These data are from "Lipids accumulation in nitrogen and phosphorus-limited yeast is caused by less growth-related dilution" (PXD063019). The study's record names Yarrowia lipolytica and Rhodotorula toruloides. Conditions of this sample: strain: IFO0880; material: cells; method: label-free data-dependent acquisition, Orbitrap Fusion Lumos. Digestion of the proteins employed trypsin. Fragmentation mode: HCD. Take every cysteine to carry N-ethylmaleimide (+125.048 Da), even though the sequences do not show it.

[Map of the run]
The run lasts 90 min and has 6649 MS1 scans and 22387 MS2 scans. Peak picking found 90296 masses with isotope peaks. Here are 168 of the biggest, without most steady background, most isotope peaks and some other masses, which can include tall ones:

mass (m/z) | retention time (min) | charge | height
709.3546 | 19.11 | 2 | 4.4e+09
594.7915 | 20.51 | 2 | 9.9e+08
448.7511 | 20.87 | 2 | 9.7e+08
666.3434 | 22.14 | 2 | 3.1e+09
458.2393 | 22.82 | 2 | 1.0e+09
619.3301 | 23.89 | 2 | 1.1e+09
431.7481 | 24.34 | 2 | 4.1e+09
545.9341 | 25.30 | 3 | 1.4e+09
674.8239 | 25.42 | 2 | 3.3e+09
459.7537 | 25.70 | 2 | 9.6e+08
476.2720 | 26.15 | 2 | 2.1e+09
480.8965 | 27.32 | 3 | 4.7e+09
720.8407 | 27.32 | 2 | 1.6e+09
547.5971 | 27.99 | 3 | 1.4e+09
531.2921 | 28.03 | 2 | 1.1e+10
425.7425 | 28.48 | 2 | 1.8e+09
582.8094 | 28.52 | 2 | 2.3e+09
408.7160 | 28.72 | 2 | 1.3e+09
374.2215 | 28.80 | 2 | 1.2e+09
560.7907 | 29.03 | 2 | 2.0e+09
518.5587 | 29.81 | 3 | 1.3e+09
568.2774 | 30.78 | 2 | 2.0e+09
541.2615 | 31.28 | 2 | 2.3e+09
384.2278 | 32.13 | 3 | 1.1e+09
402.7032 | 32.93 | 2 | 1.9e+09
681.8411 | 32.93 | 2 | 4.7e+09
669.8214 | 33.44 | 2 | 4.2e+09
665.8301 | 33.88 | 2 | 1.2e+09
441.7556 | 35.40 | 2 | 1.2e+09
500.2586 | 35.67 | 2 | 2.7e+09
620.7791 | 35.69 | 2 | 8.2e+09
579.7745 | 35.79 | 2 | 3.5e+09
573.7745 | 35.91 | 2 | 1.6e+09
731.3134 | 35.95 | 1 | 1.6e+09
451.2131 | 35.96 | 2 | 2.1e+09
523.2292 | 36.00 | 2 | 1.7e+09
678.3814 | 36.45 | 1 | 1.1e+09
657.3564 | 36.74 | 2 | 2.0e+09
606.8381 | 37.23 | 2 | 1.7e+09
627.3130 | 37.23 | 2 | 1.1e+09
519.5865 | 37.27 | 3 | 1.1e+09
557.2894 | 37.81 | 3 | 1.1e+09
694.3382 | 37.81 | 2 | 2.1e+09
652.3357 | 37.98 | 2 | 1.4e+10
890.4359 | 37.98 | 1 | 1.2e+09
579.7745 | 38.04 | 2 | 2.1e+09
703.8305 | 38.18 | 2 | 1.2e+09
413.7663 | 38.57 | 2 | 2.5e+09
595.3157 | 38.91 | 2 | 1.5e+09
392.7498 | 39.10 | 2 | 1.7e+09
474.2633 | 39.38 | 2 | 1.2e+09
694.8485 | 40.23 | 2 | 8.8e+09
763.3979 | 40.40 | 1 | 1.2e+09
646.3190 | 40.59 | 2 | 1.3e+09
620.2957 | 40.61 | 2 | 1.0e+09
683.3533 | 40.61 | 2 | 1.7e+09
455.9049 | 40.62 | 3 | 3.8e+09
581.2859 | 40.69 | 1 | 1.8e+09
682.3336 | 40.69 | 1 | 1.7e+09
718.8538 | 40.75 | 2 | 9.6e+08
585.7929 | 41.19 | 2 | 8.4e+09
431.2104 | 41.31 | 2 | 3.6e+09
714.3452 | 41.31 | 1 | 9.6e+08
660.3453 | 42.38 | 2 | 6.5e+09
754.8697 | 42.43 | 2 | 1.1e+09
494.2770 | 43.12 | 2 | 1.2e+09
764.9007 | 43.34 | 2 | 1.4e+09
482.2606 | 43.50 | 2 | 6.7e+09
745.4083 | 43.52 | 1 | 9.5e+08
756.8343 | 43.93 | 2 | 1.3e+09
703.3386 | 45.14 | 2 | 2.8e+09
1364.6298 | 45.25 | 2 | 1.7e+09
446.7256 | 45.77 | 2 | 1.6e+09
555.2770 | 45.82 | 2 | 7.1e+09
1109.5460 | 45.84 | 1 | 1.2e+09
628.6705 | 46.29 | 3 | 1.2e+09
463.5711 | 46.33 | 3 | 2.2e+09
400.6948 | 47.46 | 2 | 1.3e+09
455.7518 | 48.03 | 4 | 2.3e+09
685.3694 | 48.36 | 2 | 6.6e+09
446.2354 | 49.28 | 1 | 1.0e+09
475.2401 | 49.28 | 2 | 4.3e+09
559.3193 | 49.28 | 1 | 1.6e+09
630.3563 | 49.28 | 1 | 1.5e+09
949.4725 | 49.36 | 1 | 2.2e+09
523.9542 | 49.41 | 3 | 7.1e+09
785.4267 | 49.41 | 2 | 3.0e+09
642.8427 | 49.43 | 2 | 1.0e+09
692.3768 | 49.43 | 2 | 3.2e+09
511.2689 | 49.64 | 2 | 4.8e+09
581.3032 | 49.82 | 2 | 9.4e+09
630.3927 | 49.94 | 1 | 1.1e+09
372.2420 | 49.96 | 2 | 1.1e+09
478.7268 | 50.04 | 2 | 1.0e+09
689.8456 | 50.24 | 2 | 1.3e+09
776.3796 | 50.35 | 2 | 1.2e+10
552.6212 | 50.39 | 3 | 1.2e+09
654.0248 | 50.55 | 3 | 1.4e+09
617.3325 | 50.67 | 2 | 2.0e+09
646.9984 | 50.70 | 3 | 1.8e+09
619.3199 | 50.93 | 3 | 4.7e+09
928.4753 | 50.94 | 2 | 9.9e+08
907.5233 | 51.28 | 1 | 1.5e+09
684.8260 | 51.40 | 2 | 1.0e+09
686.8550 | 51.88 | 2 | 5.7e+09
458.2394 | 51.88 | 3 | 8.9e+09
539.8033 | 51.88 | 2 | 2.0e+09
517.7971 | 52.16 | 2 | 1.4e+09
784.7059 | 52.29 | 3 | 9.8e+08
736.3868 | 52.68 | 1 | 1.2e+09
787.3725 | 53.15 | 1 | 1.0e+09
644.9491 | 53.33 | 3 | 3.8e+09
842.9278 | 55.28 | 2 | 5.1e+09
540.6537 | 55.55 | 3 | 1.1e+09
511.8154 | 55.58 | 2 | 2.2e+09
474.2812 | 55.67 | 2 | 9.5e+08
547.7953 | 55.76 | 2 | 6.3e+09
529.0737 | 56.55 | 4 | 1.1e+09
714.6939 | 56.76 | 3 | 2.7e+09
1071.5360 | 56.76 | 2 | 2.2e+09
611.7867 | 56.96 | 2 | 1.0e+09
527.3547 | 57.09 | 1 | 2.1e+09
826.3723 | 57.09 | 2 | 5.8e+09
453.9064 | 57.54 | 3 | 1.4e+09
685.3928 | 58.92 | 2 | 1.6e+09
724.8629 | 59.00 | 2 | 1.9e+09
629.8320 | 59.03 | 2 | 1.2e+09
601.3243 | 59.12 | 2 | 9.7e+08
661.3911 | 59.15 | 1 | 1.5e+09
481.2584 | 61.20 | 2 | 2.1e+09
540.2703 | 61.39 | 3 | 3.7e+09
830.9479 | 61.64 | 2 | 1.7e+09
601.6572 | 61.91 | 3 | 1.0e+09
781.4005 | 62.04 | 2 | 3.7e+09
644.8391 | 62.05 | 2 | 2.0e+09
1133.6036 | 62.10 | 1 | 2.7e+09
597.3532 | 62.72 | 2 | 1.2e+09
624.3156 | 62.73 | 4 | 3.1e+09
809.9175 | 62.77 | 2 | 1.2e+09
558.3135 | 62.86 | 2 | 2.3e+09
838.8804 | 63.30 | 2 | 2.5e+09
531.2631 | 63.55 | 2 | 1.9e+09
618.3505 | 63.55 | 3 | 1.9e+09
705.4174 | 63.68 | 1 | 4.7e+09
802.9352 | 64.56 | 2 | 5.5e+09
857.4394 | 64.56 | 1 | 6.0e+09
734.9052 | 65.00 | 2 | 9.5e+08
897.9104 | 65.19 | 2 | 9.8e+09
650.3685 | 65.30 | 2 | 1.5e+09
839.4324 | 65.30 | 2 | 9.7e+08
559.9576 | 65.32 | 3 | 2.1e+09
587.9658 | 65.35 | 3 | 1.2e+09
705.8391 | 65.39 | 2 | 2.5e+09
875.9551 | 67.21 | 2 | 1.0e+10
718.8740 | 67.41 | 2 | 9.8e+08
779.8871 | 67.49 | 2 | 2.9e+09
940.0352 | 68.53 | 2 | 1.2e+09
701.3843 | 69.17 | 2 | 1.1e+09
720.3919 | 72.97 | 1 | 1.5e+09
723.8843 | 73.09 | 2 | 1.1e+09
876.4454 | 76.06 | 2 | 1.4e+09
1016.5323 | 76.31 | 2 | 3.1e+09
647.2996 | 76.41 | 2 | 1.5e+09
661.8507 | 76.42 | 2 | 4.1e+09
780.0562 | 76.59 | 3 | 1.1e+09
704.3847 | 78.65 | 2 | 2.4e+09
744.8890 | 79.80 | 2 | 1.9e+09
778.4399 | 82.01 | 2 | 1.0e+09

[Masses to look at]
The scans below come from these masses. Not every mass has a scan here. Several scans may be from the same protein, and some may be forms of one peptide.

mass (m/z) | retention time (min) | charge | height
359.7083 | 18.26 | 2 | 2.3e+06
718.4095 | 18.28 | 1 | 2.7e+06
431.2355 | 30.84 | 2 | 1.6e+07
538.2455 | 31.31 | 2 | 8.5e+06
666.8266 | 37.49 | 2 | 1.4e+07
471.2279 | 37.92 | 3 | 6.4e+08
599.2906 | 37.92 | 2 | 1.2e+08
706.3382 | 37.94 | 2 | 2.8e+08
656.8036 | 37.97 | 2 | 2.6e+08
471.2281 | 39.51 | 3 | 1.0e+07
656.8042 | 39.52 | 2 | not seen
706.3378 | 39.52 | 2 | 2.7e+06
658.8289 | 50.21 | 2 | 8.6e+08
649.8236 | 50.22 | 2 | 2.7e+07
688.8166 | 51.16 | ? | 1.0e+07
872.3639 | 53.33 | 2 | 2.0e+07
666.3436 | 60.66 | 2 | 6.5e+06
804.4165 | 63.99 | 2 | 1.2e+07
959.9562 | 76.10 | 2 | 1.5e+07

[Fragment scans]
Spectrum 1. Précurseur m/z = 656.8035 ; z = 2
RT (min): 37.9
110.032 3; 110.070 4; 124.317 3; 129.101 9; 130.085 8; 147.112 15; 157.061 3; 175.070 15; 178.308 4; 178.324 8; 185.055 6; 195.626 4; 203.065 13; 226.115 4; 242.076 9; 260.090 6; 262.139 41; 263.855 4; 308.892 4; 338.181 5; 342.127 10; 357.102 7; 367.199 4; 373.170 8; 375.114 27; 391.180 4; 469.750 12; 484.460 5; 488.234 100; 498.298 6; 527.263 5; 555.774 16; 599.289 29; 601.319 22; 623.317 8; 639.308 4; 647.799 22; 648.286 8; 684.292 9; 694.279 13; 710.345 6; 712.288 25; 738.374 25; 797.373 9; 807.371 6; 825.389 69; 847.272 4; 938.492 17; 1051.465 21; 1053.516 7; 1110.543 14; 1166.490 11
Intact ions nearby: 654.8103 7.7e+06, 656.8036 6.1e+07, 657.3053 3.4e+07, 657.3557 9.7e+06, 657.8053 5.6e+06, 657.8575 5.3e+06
First choice: DSGDLSHLPEDK
Confidence in the match: very high
Assignments:
147.112 → y1+
262.139 → y2+
391.180 → y3+
488.234 → y4+
601.319 → y5+
738.374 → y6+
938.492 → y8+
469.750 → y8++
1053.516 → y9+
527.263 → y9++
1110.543 → y10+
555.774 → y10++
599.289 → y11++
203.065 → b2+
260.090 → b3+
375.114 → b4+
712.288 → b7+
1051.465 → b10+
1166.490 → b11+
129.101 → y1-H2O+
130.085 → y1-NH3+
373.170 → y3-H2O+
185.055 → b2-H2O+
242.076 → b3-H2O+
357.102 → b4-H2O+
694.279 → b7-H2O+
807.371 → b8-H2O+
175.070 → a2+
684.292 → a7+
647.799 → parent-H2O++
648.286 → parent-NH3++
338.181 → internal LSH
342.127 → internal PED
110.070 → immonium H

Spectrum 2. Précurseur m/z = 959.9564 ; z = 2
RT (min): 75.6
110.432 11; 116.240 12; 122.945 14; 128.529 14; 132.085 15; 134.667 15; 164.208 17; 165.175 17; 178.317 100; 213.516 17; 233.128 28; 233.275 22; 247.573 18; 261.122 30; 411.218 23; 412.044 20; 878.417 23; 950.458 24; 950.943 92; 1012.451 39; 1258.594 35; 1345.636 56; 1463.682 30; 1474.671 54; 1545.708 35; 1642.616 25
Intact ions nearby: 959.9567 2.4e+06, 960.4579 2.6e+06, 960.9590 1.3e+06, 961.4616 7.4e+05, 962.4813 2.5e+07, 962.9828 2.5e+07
First choice: YPLAESFVEYATSQGEK
Confidence in the match: high
Assignments:
1012.451 → y9+
1258.594 → y11+
1345.636 → y12+
1474.671 → y13+
1545.708 → y14+
878.417 → y16++
261.122 → b2+
233.128 → a2+
950.943 → parent-H2O++

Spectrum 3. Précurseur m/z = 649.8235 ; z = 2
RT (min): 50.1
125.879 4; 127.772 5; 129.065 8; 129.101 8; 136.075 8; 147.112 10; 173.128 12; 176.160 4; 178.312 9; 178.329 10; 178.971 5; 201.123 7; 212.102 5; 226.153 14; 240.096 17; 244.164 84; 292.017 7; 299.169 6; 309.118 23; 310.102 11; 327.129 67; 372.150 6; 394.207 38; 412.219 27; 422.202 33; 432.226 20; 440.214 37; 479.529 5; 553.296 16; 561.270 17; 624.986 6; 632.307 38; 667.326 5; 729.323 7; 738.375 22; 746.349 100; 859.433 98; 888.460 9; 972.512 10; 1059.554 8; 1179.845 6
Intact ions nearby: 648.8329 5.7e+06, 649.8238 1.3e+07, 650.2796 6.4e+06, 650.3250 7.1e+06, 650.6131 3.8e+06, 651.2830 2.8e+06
First choice: (pyro)-EQSLLNAEGMPK
Confidence in the match: moderate
Assignments:
147.112 → y1+
244.164 → y2+
432.226 → y4+
561.270 → y5+
632.307 → y6+
746.349 → y7+
859.433 → y8+
972.512 → y9+
1059.554 → y10+
240.096 → b2+
327.129 → b3+
440.214 → b4+
553.296 → b5+
738.375 → b7+
129.101 → y1-H2O+
226.153 → y2-H2O+
729.323 → y7-NH3+
309.118 → b3-H2O+
310.102 → b3-NH3+
422.202 → b4-H2O+
212.102 → a2+
412.219 → a4+
173.128 → internal SL-CO
201.123 → internal SL
299.169 → internal LNA
372.150 → internal NAEG

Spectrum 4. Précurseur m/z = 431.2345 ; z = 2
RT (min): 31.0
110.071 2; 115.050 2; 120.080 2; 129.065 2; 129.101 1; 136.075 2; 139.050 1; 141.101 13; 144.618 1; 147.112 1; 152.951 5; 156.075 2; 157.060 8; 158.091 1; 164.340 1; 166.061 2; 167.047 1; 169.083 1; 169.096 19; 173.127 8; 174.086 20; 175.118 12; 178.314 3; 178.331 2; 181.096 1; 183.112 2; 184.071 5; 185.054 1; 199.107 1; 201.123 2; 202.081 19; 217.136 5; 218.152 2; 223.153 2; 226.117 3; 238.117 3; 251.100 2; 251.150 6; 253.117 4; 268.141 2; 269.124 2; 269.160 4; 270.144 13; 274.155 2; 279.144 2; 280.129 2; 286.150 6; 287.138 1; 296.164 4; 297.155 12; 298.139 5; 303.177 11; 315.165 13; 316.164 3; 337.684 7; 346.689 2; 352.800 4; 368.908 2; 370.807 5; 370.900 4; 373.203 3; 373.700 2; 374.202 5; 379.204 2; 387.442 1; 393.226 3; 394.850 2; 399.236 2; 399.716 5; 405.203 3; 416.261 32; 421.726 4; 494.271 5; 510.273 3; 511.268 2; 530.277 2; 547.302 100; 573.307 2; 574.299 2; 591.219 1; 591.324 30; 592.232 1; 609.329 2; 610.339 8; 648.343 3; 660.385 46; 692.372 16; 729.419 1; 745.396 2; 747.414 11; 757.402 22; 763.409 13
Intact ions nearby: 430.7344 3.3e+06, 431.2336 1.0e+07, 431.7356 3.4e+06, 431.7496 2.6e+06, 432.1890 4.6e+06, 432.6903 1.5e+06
First choice: NSIMIQR
Confidence in the match: very high
Assignments:
175.118 → y1+
303.177 → y2+
416.261 → y3+
547.302 → y4+
274.155 → y4++
660.385 → y5+
747.414 → y6+
202.081 → b2+
315.165 → b3+
158.091 → y1-NH3+
286.150 → y2-NH3+
399.236 → y3-NH3+
530.277 → y4-NH3+
184.071 → b2-H2O+
185.054 → b2-NH3+
297.155 → b3-H2O+
298.139 → b3-NH3+
174.086 → a2+
173.127 → internal SI-CO
183.112 → internal SI-H2O
201.123 → internal SI

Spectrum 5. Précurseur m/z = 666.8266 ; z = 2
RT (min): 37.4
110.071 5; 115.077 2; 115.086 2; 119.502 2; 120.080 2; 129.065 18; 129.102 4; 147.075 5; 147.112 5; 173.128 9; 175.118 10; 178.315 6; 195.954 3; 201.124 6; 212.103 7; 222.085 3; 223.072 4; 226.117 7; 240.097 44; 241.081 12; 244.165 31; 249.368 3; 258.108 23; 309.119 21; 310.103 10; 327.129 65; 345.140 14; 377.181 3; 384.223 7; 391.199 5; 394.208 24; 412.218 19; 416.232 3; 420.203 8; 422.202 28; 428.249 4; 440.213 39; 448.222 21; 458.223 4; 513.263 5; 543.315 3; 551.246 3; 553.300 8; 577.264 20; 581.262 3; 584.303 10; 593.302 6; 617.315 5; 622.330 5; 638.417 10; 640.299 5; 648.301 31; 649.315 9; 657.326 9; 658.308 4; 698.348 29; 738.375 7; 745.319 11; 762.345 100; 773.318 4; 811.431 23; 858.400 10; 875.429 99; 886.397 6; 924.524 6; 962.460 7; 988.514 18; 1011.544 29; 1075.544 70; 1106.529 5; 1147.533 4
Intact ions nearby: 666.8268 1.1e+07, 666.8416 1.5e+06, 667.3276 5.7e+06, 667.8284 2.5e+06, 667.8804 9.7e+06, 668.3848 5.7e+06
First choice: EQSLLNAEGM(ox)PK
Confidence in the match: very high
Assignments:
147.112 → y1+
244.165 → y2+
391.199 → y3+
448.222 → y4+
577.264 → y5+
648.301 → y6+
762.345 → y7+
875.429 → y8+
988.514 → y9+
1075.544 → y10+
258.108 → b2+
345.140 → b3+
458.223 → b4+
129.102 → y1-H2O+
384.223 → y4-CH4SO+
513.263 → y5-CH4SO+
584.303 → y6-CH4SO+
698.348 → y7-CH4SO+
745.319 → y7-NH3+
811.431 → y8-CH4SO+
858.400 → y8-NH3+
1011.544 → y10-CH4SO+
593.302 → y11-H2O++
240.097 → b2-H2O+
241.081 → b2-NH3+
327.129 → b3-H2O+
440.213 → b4-H2O+
553.300 → b5-H2O+
738.375 → b7-H2O+
658.308 → parent-NH3++
173.128 → internal SL-CO
201.124 → internal SL
428.249 → internal SLLN

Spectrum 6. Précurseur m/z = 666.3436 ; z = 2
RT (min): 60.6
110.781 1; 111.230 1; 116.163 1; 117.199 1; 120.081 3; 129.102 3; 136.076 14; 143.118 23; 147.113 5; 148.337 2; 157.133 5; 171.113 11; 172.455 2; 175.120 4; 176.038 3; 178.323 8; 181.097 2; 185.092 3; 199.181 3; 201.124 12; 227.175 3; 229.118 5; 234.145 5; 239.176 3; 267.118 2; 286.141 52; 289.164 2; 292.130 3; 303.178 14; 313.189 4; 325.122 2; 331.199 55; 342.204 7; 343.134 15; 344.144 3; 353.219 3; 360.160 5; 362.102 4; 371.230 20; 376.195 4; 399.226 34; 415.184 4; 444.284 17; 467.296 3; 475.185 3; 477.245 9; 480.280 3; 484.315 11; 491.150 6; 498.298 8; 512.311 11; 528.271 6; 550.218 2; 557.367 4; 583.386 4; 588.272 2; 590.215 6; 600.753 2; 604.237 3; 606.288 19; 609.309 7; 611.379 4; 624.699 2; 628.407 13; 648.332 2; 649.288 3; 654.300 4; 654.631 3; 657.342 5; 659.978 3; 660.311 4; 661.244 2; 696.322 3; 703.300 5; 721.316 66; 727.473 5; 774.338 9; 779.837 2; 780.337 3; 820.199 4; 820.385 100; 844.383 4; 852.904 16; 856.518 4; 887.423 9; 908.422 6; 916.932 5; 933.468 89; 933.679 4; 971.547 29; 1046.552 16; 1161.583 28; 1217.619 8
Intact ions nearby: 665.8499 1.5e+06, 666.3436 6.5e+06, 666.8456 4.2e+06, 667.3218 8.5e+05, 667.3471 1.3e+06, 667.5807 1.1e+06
First choice: GIDILVN(deam)ETSNR
Confidence in the match: very high
Assignments:
175.120 → y1+
289.164 → y2+
376.195 → y3+
477.245 → y4+
606.288 → y5+
721.316 → y6+
820.385 → y7+
933.468 → y8+
1046.552 → y9+
1161.583 → y10+
171.113 → b2+
286.141 → b3+
399.226 → b4+
512.311 → b5+
611.379 → b6+
588.272 → y5-H2O+
703.300 → y6-H2O+
143.118 → a2+
371.230 → a4+
484.315 → a5+
583.386 → a6+
657.342 → parent-H2O++
199.181 → internal IL-CO
201.124 → internal ID-CO
227.175 → internal IL
229.118 → internal ID
342.204 → internal IDI
344.144 → internal VN(deam)E

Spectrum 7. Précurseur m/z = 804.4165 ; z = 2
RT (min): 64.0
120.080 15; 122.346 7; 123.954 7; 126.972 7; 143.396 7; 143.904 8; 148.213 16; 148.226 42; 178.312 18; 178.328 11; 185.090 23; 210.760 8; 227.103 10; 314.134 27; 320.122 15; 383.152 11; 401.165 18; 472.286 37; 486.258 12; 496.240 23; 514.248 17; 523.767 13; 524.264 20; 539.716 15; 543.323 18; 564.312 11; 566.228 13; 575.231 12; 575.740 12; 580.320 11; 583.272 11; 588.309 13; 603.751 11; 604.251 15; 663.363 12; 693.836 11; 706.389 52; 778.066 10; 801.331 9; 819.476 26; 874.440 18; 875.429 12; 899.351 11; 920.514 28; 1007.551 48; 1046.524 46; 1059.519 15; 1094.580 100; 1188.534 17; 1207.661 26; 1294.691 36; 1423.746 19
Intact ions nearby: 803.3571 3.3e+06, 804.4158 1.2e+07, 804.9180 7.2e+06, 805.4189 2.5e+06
First choice: SPESLSSTIYAPLSR
Confidence in the match: very high
Assignments:
472.286 → y4+
543.323 → y5+
706.389 → y6+
819.476 → y7+
920.514 → y8+
1007.551 → y9+
1094.580 → y10+
1207.661 → y11+
1294.691 → y12+
1423.746 → y13+
185.090 → b2+
314.134 → b3+
401.165 → b4+
514.248 → b5+
383.152 → b4-H2O+
496.240 → b5-H2O+
583.272 → b6-H2O+
227.103 → internal PE

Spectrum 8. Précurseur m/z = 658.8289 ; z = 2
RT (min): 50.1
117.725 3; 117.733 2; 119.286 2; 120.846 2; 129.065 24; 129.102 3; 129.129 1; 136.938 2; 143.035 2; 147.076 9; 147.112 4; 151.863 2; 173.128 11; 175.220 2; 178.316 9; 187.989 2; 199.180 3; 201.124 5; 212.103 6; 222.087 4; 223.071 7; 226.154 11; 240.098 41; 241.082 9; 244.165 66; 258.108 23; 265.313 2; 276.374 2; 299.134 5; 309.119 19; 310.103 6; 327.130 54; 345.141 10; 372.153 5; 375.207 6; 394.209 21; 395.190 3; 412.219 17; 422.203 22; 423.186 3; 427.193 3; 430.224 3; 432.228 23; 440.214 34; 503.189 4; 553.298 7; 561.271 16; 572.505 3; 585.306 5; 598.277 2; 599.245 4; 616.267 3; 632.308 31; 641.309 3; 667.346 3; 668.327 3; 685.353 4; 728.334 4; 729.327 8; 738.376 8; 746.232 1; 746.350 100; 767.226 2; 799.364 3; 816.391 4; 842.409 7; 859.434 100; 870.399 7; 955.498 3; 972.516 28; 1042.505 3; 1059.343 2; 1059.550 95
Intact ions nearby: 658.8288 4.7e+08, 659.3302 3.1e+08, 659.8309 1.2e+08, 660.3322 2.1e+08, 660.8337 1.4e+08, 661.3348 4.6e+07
Compared with scan 5, this peptide measures about 16.00 Da lighter. Recurring here: scan 5's b2+, b3+, y1+ and y2+. Moved by the same mass: scan 5's y3+ to 375.207, y4+ to 432.228, y5+ to 561.271, y6+ to 632.308, y7+ to 746.350.
First choice: EQSLLNAEGMPK
Confidence in the match: very high
Assignments:
147.112 → y1+
244.165 → y2+
375.207 → y3+
432.228 → y4+
561.271 → y5+
632.308 → y6+
746.350 → y7+
859.434 → y8+
430.224 → y8++
972.516 → y9+
1059.550 → y10+
258.108 → b2+
345.141 → b3+
685.353 → b6+
129.102 → y1-H2O+
226.154 → y2-H2O+
728.334 → y7-H2O+
729.327 → y7-NH3+
842.409 → y8-NH3+
955.498 → y9-NH3+
585.306 → y11-H2O++
240.098 → b2-H2O+
241.082 → b2-NH3+
327.130 → b3-H2O+
440.214 → b4-H2O+
553.298 → b5-H2O+
667.346 → b6-H2O+
668.327 → b6-NH3+
738.376 → b7-H2O+
173.128 → internal SL-CO
201.124 → internal SL
372.153 → internal NAEG

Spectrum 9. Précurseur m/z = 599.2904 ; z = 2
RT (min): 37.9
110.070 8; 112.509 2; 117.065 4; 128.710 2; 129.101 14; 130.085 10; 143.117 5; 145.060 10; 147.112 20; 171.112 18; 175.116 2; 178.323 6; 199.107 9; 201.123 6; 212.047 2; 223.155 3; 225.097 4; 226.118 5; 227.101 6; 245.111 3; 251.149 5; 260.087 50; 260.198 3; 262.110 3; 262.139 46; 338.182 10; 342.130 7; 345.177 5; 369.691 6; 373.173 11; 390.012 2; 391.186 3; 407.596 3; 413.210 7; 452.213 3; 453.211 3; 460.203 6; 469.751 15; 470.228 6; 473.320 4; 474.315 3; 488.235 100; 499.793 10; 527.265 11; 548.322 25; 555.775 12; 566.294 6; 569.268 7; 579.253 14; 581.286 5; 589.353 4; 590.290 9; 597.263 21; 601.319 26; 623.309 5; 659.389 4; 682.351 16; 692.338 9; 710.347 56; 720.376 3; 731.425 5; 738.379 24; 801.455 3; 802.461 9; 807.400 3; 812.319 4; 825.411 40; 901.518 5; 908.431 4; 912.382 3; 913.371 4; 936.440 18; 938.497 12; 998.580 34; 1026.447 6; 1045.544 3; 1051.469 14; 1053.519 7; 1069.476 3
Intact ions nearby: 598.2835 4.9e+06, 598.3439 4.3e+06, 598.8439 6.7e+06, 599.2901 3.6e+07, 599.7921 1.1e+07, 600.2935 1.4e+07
Relative to scan 1, the neutral mass is about 115.03 Da lighter. Recurring here: scan 1's y4+, y5+, y6+, y8+, y8++, y9+, y9++ and y10++. Shifted by that mass: that scan's b3+ to 145.060 (b2+ here), b4+ to 260.087 (b3+ here), b7+ to 597.263 (b6+ here), b10+ to 936.440 (b9+ here), b11+ to 1051.469 (b10+ here).
First choice: SGDLSHLPEDK
Confidence in the match: very high
Assignments:
147.112 → y1+
262.139 → y2+
391.186 → y3+
488.235 → y4+
601.319 → y5+
738.379 → y6+
369.691 → y6++
825.411 → y7+
413.210 → y7++
938.497 → y8+
469.751 → y8++
1053.519 → y9+
527.265 → y9++
555.775 → y10++
145.060 → b2+
260.087 → b3+
373.173 → b4+
460.203 → b5+
597.263 → b6+
710.347 → b7+
807.400 → b8+
936.440 → b9+
1051.469 → b10+
129.101 → y1-H2O+
130.085 → y1-NH3+
245.111 → y2-NH3+
470.228 → y4-H2O+
720.376 → y6-H2O+
579.253 → b6-H2O+
692.338 → b7-H2O+
117.065 → a2+
345.177 → a4+
569.268 → a6+
682.351 → a7+
590.290 → parent-H2O++
199.107 → internal PE-CO
201.123 → internal LS
223.155 → internal HL-CO
225.097 → internal SH
227.101 → internal PE
251.149 → internal HL
338.182 → internal LSH
342.130 → internal PED
453.211 → internal DLSH
110.070 → immonium H

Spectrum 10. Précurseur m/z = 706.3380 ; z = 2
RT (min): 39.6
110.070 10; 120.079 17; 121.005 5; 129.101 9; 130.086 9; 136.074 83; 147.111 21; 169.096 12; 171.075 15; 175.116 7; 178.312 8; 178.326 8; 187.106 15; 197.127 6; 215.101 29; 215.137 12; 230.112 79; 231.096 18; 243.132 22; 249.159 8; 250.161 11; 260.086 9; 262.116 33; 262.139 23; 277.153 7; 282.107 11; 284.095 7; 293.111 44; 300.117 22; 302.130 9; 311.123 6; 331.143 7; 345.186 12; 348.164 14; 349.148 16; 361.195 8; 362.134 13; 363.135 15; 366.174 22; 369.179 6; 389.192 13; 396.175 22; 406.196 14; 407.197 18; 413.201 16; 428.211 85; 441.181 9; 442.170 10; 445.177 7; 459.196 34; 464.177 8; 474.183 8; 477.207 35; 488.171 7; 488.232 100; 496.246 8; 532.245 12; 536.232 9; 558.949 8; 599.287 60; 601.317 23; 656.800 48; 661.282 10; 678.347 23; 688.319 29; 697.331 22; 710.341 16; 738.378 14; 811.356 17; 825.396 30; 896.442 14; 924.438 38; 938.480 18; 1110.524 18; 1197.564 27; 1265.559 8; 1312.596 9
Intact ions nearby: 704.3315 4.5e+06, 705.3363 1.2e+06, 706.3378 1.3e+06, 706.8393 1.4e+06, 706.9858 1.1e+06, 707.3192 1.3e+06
Relative to scan 1, this peptide measures about 99.07 Da heavier. The peaks in common include that scan's y1+, y2+, y4+, y5+, y6+, y8+, y10+ and y11++. Moved by the same mass: scan 1's b2+ to 302.130 (b3+ here), b4+ to 474.183 (b5+ here), b7+ to 811.356 (b8+ here), b11+ to 1265.559 (b12+ here).
First choice: VDSGDLSHLPEDK
Confidence in the match: very high
Assignments:
147.111 → y1+
262.139 → y2+
488.232 → y4+
601.317 → y5+
738.378 → y6+
825.396 → y7+
413.201 → y7++
938.480 → y8+
1110.524 → y10+
1197.564 → y11+
599.287 → y11++
1312.596 → y12+
656.800 → y12++
215.101 → b2+
302.130 → b3+
474.183 → b5+
811.356 → b8+
924.438 → b9+
1265.559 → b12+
129.101 → y1-H2O+
130.086 → y1-NH3+
187.106 → a2+
896.442 → a9+
697.331 → parent-H2O++
260.086 → internal DSG
110.070 → immonium H

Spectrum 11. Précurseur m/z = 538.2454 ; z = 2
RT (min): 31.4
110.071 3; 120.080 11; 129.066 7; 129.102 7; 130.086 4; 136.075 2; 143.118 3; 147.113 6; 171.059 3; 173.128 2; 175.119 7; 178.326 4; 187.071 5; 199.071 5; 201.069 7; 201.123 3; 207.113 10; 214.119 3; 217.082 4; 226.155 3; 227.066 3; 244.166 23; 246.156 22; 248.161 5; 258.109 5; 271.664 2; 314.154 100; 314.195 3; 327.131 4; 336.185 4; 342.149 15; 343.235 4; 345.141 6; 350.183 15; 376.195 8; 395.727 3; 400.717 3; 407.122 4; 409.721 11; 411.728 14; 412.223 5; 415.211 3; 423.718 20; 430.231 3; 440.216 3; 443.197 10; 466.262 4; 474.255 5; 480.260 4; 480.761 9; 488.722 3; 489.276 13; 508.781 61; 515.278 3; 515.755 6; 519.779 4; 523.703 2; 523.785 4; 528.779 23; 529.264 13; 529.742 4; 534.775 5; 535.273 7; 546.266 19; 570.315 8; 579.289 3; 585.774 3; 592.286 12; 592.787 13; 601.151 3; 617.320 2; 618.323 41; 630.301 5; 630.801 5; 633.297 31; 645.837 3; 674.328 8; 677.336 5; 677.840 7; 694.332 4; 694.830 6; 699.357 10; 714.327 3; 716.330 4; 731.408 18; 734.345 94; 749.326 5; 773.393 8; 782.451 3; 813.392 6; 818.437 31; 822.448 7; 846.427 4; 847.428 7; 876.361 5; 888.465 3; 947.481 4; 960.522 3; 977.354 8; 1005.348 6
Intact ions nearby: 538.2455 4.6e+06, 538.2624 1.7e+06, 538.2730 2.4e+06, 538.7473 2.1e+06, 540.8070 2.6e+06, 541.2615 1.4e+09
First choice: CITSGGADAR
Confidence in the match: very high
Assignments:
175.119 → y1+
246.156 → y2+
546.266 → y6+
633.297 → y7+
734.345 → y8+
847.428 → y9+
342.149 → b2+
443.197 → b3+
716.330 → y8-H2O+
415.211 → y9-H2O++
201.069 → a1+
314.154 → a2+
Looks chimeric with: AGESIELNSR [z=2] - b2+ 129.066, b3+ 258.109, b4+ 345.141, y3+ 376.195, y4+ 489.276, y5+ 618.323, y6+ 731.408, y7+ 818.437, y8+ 947.481

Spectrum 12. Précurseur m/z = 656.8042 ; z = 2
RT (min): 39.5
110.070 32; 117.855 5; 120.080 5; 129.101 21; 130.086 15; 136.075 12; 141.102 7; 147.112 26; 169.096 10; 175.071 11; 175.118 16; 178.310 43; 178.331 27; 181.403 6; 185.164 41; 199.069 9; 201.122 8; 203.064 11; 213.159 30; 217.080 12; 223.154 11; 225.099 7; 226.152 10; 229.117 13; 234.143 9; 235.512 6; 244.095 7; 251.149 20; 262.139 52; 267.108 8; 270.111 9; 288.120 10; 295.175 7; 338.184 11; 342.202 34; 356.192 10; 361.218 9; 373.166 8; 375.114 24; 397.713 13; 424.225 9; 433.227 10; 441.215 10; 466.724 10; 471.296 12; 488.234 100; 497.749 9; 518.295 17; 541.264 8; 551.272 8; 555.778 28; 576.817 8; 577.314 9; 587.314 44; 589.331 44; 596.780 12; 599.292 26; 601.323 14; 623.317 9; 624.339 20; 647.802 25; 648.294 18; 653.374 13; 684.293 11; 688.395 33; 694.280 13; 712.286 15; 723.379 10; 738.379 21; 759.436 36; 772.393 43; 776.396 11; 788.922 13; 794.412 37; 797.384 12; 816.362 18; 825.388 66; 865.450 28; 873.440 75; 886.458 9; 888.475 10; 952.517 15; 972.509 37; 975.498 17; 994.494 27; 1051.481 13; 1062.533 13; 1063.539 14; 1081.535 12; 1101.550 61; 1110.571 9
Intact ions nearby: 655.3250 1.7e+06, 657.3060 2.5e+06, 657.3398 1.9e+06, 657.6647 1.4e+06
The same precursor as scan 1, but 2 min later. Recurring here: that scan's b10+, y1+, y2+, y4+, y5+, y6+, y10++ and y11++.
First choice: DSGDLSHLPEDK
Confidence in the match: very high
Assignments:
147.112 → y1+
262.139 → y2+
488.234 → y4+
601.323 → y5+
738.379 → y6+
555.778 → y10++
599.292 → y11++
203.064 → b2+
375.114 → b4+
712.286 → b7+
825.388 → b8+
1051.481 → b10+
129.101 → y1-H2O+
130.086 → y1-NH3+
373.166 → y3-H2O+
694.280 → b7-H2O+
175.071 → a2+
684.293 → a7+
797.384 → a8+
647.802 → parent-H2O++
648.294 → parent-NH3++
338.184 → internal LSH
110.070 → immonium H

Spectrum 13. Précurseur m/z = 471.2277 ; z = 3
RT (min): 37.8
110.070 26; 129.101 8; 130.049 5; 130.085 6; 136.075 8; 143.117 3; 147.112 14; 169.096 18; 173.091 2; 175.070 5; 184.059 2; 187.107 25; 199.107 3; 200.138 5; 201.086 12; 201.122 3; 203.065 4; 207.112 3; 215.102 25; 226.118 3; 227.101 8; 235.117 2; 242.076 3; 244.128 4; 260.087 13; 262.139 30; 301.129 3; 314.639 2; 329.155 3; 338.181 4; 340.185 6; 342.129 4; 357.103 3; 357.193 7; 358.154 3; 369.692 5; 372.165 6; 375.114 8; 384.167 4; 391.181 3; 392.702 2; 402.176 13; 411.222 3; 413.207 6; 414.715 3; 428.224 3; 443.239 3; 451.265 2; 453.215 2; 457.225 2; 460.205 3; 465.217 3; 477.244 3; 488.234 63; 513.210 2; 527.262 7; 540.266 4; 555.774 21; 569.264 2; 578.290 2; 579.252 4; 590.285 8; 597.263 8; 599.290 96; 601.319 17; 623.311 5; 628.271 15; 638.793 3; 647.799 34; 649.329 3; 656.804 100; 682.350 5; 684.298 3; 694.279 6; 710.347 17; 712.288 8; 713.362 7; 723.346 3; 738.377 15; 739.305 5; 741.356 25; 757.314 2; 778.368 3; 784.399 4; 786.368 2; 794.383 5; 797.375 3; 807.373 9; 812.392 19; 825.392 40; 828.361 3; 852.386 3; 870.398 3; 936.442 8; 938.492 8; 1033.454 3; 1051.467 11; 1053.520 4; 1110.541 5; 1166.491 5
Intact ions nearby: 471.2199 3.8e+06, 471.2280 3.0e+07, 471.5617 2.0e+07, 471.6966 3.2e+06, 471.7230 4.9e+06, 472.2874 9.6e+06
Same neutral mass as scan 10, in a different charge state, but 2 min earlier. Recurring here: that scan's y4+, y5+, y6+, y7++, y8+, y10+, y11++ and y12++.
First choice: VDSGDLSHLPEDK
Confidence in the match: very high
Assignments:
147.112 → y1+
262.139 → y2+
391.181 → y3+
488.234 → y4+
601.319 → y5+
738.377 → y6+
369.692 → y6++
413.207 → y7++
938.492 → y8+
1053.520 → y9+
527.262 → y9++
1110.541 → y10+
555.774 → y10++
599.290 → y11++
656.804 → y12++
215.102 → b2+
129.101 → y1-H2O+
130.085 → y1-NH3+
244.128 → y2-H2O+
590.285 → y11-H2O++
647.799 → y12-H2O++
187.107 → a2+
175.070 → internal DS-CO
199.107 → internal PE-CO
201.122 → internal LS
203.065 → internal DS
227.101 → internal PE
242.076 → internal DSG-H2O
260.087 → internal DSG
338.181 → internal LSH
340.185 → internal LPE
342.129 → internal PED
375.114 → internal DSGD
451.265 → internal LSHL
477.244 → internal HLPE
110.070 → immonium H

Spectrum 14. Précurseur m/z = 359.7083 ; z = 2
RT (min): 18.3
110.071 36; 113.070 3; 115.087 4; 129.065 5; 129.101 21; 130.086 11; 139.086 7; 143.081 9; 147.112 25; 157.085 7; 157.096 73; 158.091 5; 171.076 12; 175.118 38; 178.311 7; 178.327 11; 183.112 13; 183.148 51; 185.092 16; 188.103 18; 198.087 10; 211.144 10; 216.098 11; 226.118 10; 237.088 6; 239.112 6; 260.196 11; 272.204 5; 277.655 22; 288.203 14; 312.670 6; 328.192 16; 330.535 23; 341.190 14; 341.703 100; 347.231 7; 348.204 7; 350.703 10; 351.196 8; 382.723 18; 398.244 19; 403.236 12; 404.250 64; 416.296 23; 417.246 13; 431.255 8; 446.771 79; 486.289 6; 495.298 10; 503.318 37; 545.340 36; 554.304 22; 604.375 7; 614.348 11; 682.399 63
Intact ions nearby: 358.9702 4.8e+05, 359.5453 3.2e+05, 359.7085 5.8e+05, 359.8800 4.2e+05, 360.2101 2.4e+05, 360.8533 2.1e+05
First choice: NTVGSLK
Confidence in the match: high
Assignments:
147.112 → y1+
260.196 → y2+
347.231 → y3+
404.250 → y4+
503.318 → y5+
604.375 → y6+
216.098 → b2+
129.101 → y1-H2O+
130.086 → y1-NH3+
486.289 → y5-NH3+
198.087 → b2-H2O+
188.103 → a2+
350.703 → parent-H2O++
351.196 → parent-NH3++

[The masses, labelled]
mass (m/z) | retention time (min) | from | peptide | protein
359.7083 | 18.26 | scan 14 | NTVGSLK | FGENESH: predicted gene_16.44 protein (A0A0K3CR26)
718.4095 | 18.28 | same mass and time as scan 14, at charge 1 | NTVGSLK | FGENESH: predicted gene_16.44 protein (A0A0K3CR26)
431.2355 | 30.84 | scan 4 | NSIMIQR | Uncharacterized protein (A0A2S9ZYJ2)
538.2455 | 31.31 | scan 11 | CITSGGADAR | Diphosphomevalonate decarboxylase (A0A0K3C915)
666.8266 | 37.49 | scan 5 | EQSLLNAEGM(ox)PK | Diphosphomevalonate decarboxylase (A0A0K3C915)
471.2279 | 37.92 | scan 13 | VDSGDLSHLPEDK | FGENESH: predicted gene_16.44 protein (A0A0K3CR26)
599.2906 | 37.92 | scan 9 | SGDLSHLPEDK | FGENESH: predicted gene_16.44 protein (A0A0K3CR26)
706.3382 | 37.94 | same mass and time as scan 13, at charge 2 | VDSGDLSHLPEDK | FGENESH: predicted gene_16.44 protein (A0A0K3CR26)
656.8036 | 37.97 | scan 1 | DSGDLSHLPEDK | FGENESH: predicted gene_16.44 protein (A0A0K3CR26)
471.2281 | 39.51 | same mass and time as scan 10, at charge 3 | VDSGDLSHLPEDK | FGENESH: predicted gene_16.44 protein (A0A0K3CR26)
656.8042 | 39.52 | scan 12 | DSGDLSHLPEDK | FGENESH: predicted gene_16.44 protein (A0A0K3CR26)
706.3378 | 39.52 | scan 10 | VDSGDLSHLPEDK | FGENESH: predicted gene_16.44 protein (A0A0K3CR26)
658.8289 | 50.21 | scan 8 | EQSLLNAEGMPK | Diphosphomevalonate decarboxylase (A0A0K3C915)
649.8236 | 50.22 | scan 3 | (pyro)-EQSLLNAEGMPK (uncertain) | Diphosphomevalonate decarboxylase (A0A0K3C915), if the peptide is right
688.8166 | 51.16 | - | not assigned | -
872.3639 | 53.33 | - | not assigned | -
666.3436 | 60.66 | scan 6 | GIDILVN(deam)ETSNR | FGENESH: predicted gene_16.44 protein (A0A0K3CR26)
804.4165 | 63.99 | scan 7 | SPESLSSTIYAPLSR | Uncharacterized protein (A0A2S9ZYJ2)
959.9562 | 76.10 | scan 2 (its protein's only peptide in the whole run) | YPLAESFVEYATSQGEK | Defective in cullin neddylation protein (A0A0K3CGL8) (rests on one peptide)

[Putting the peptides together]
- Scans 1, 6, 9, 10, 12, 13 and 14: 5 peptides of FGENESH: predicted gene_16.44 protein (FGENESH: predicted gene_16.44, A0A0K3CR26). These scans cover residues 23-34, 63-69 and 681-693 of its 793 residues.
- Scans 4 and 7: 2 peptides of Uncharacterized protein (AAT19DRAFT_10948, A0A2S9ZYJ2). These scans cover residues 2-16 and 451-457 of its 525 residues.
- Scans 5, 8 and 11: 2 peptides of Diphosphomevalonate decarboxylase (FGENESH: predicted gene_2.5, A0A0K3C915). These scans cover residues 55-64 and 398-409 of its 412 residues. Scan 3 may belong here too.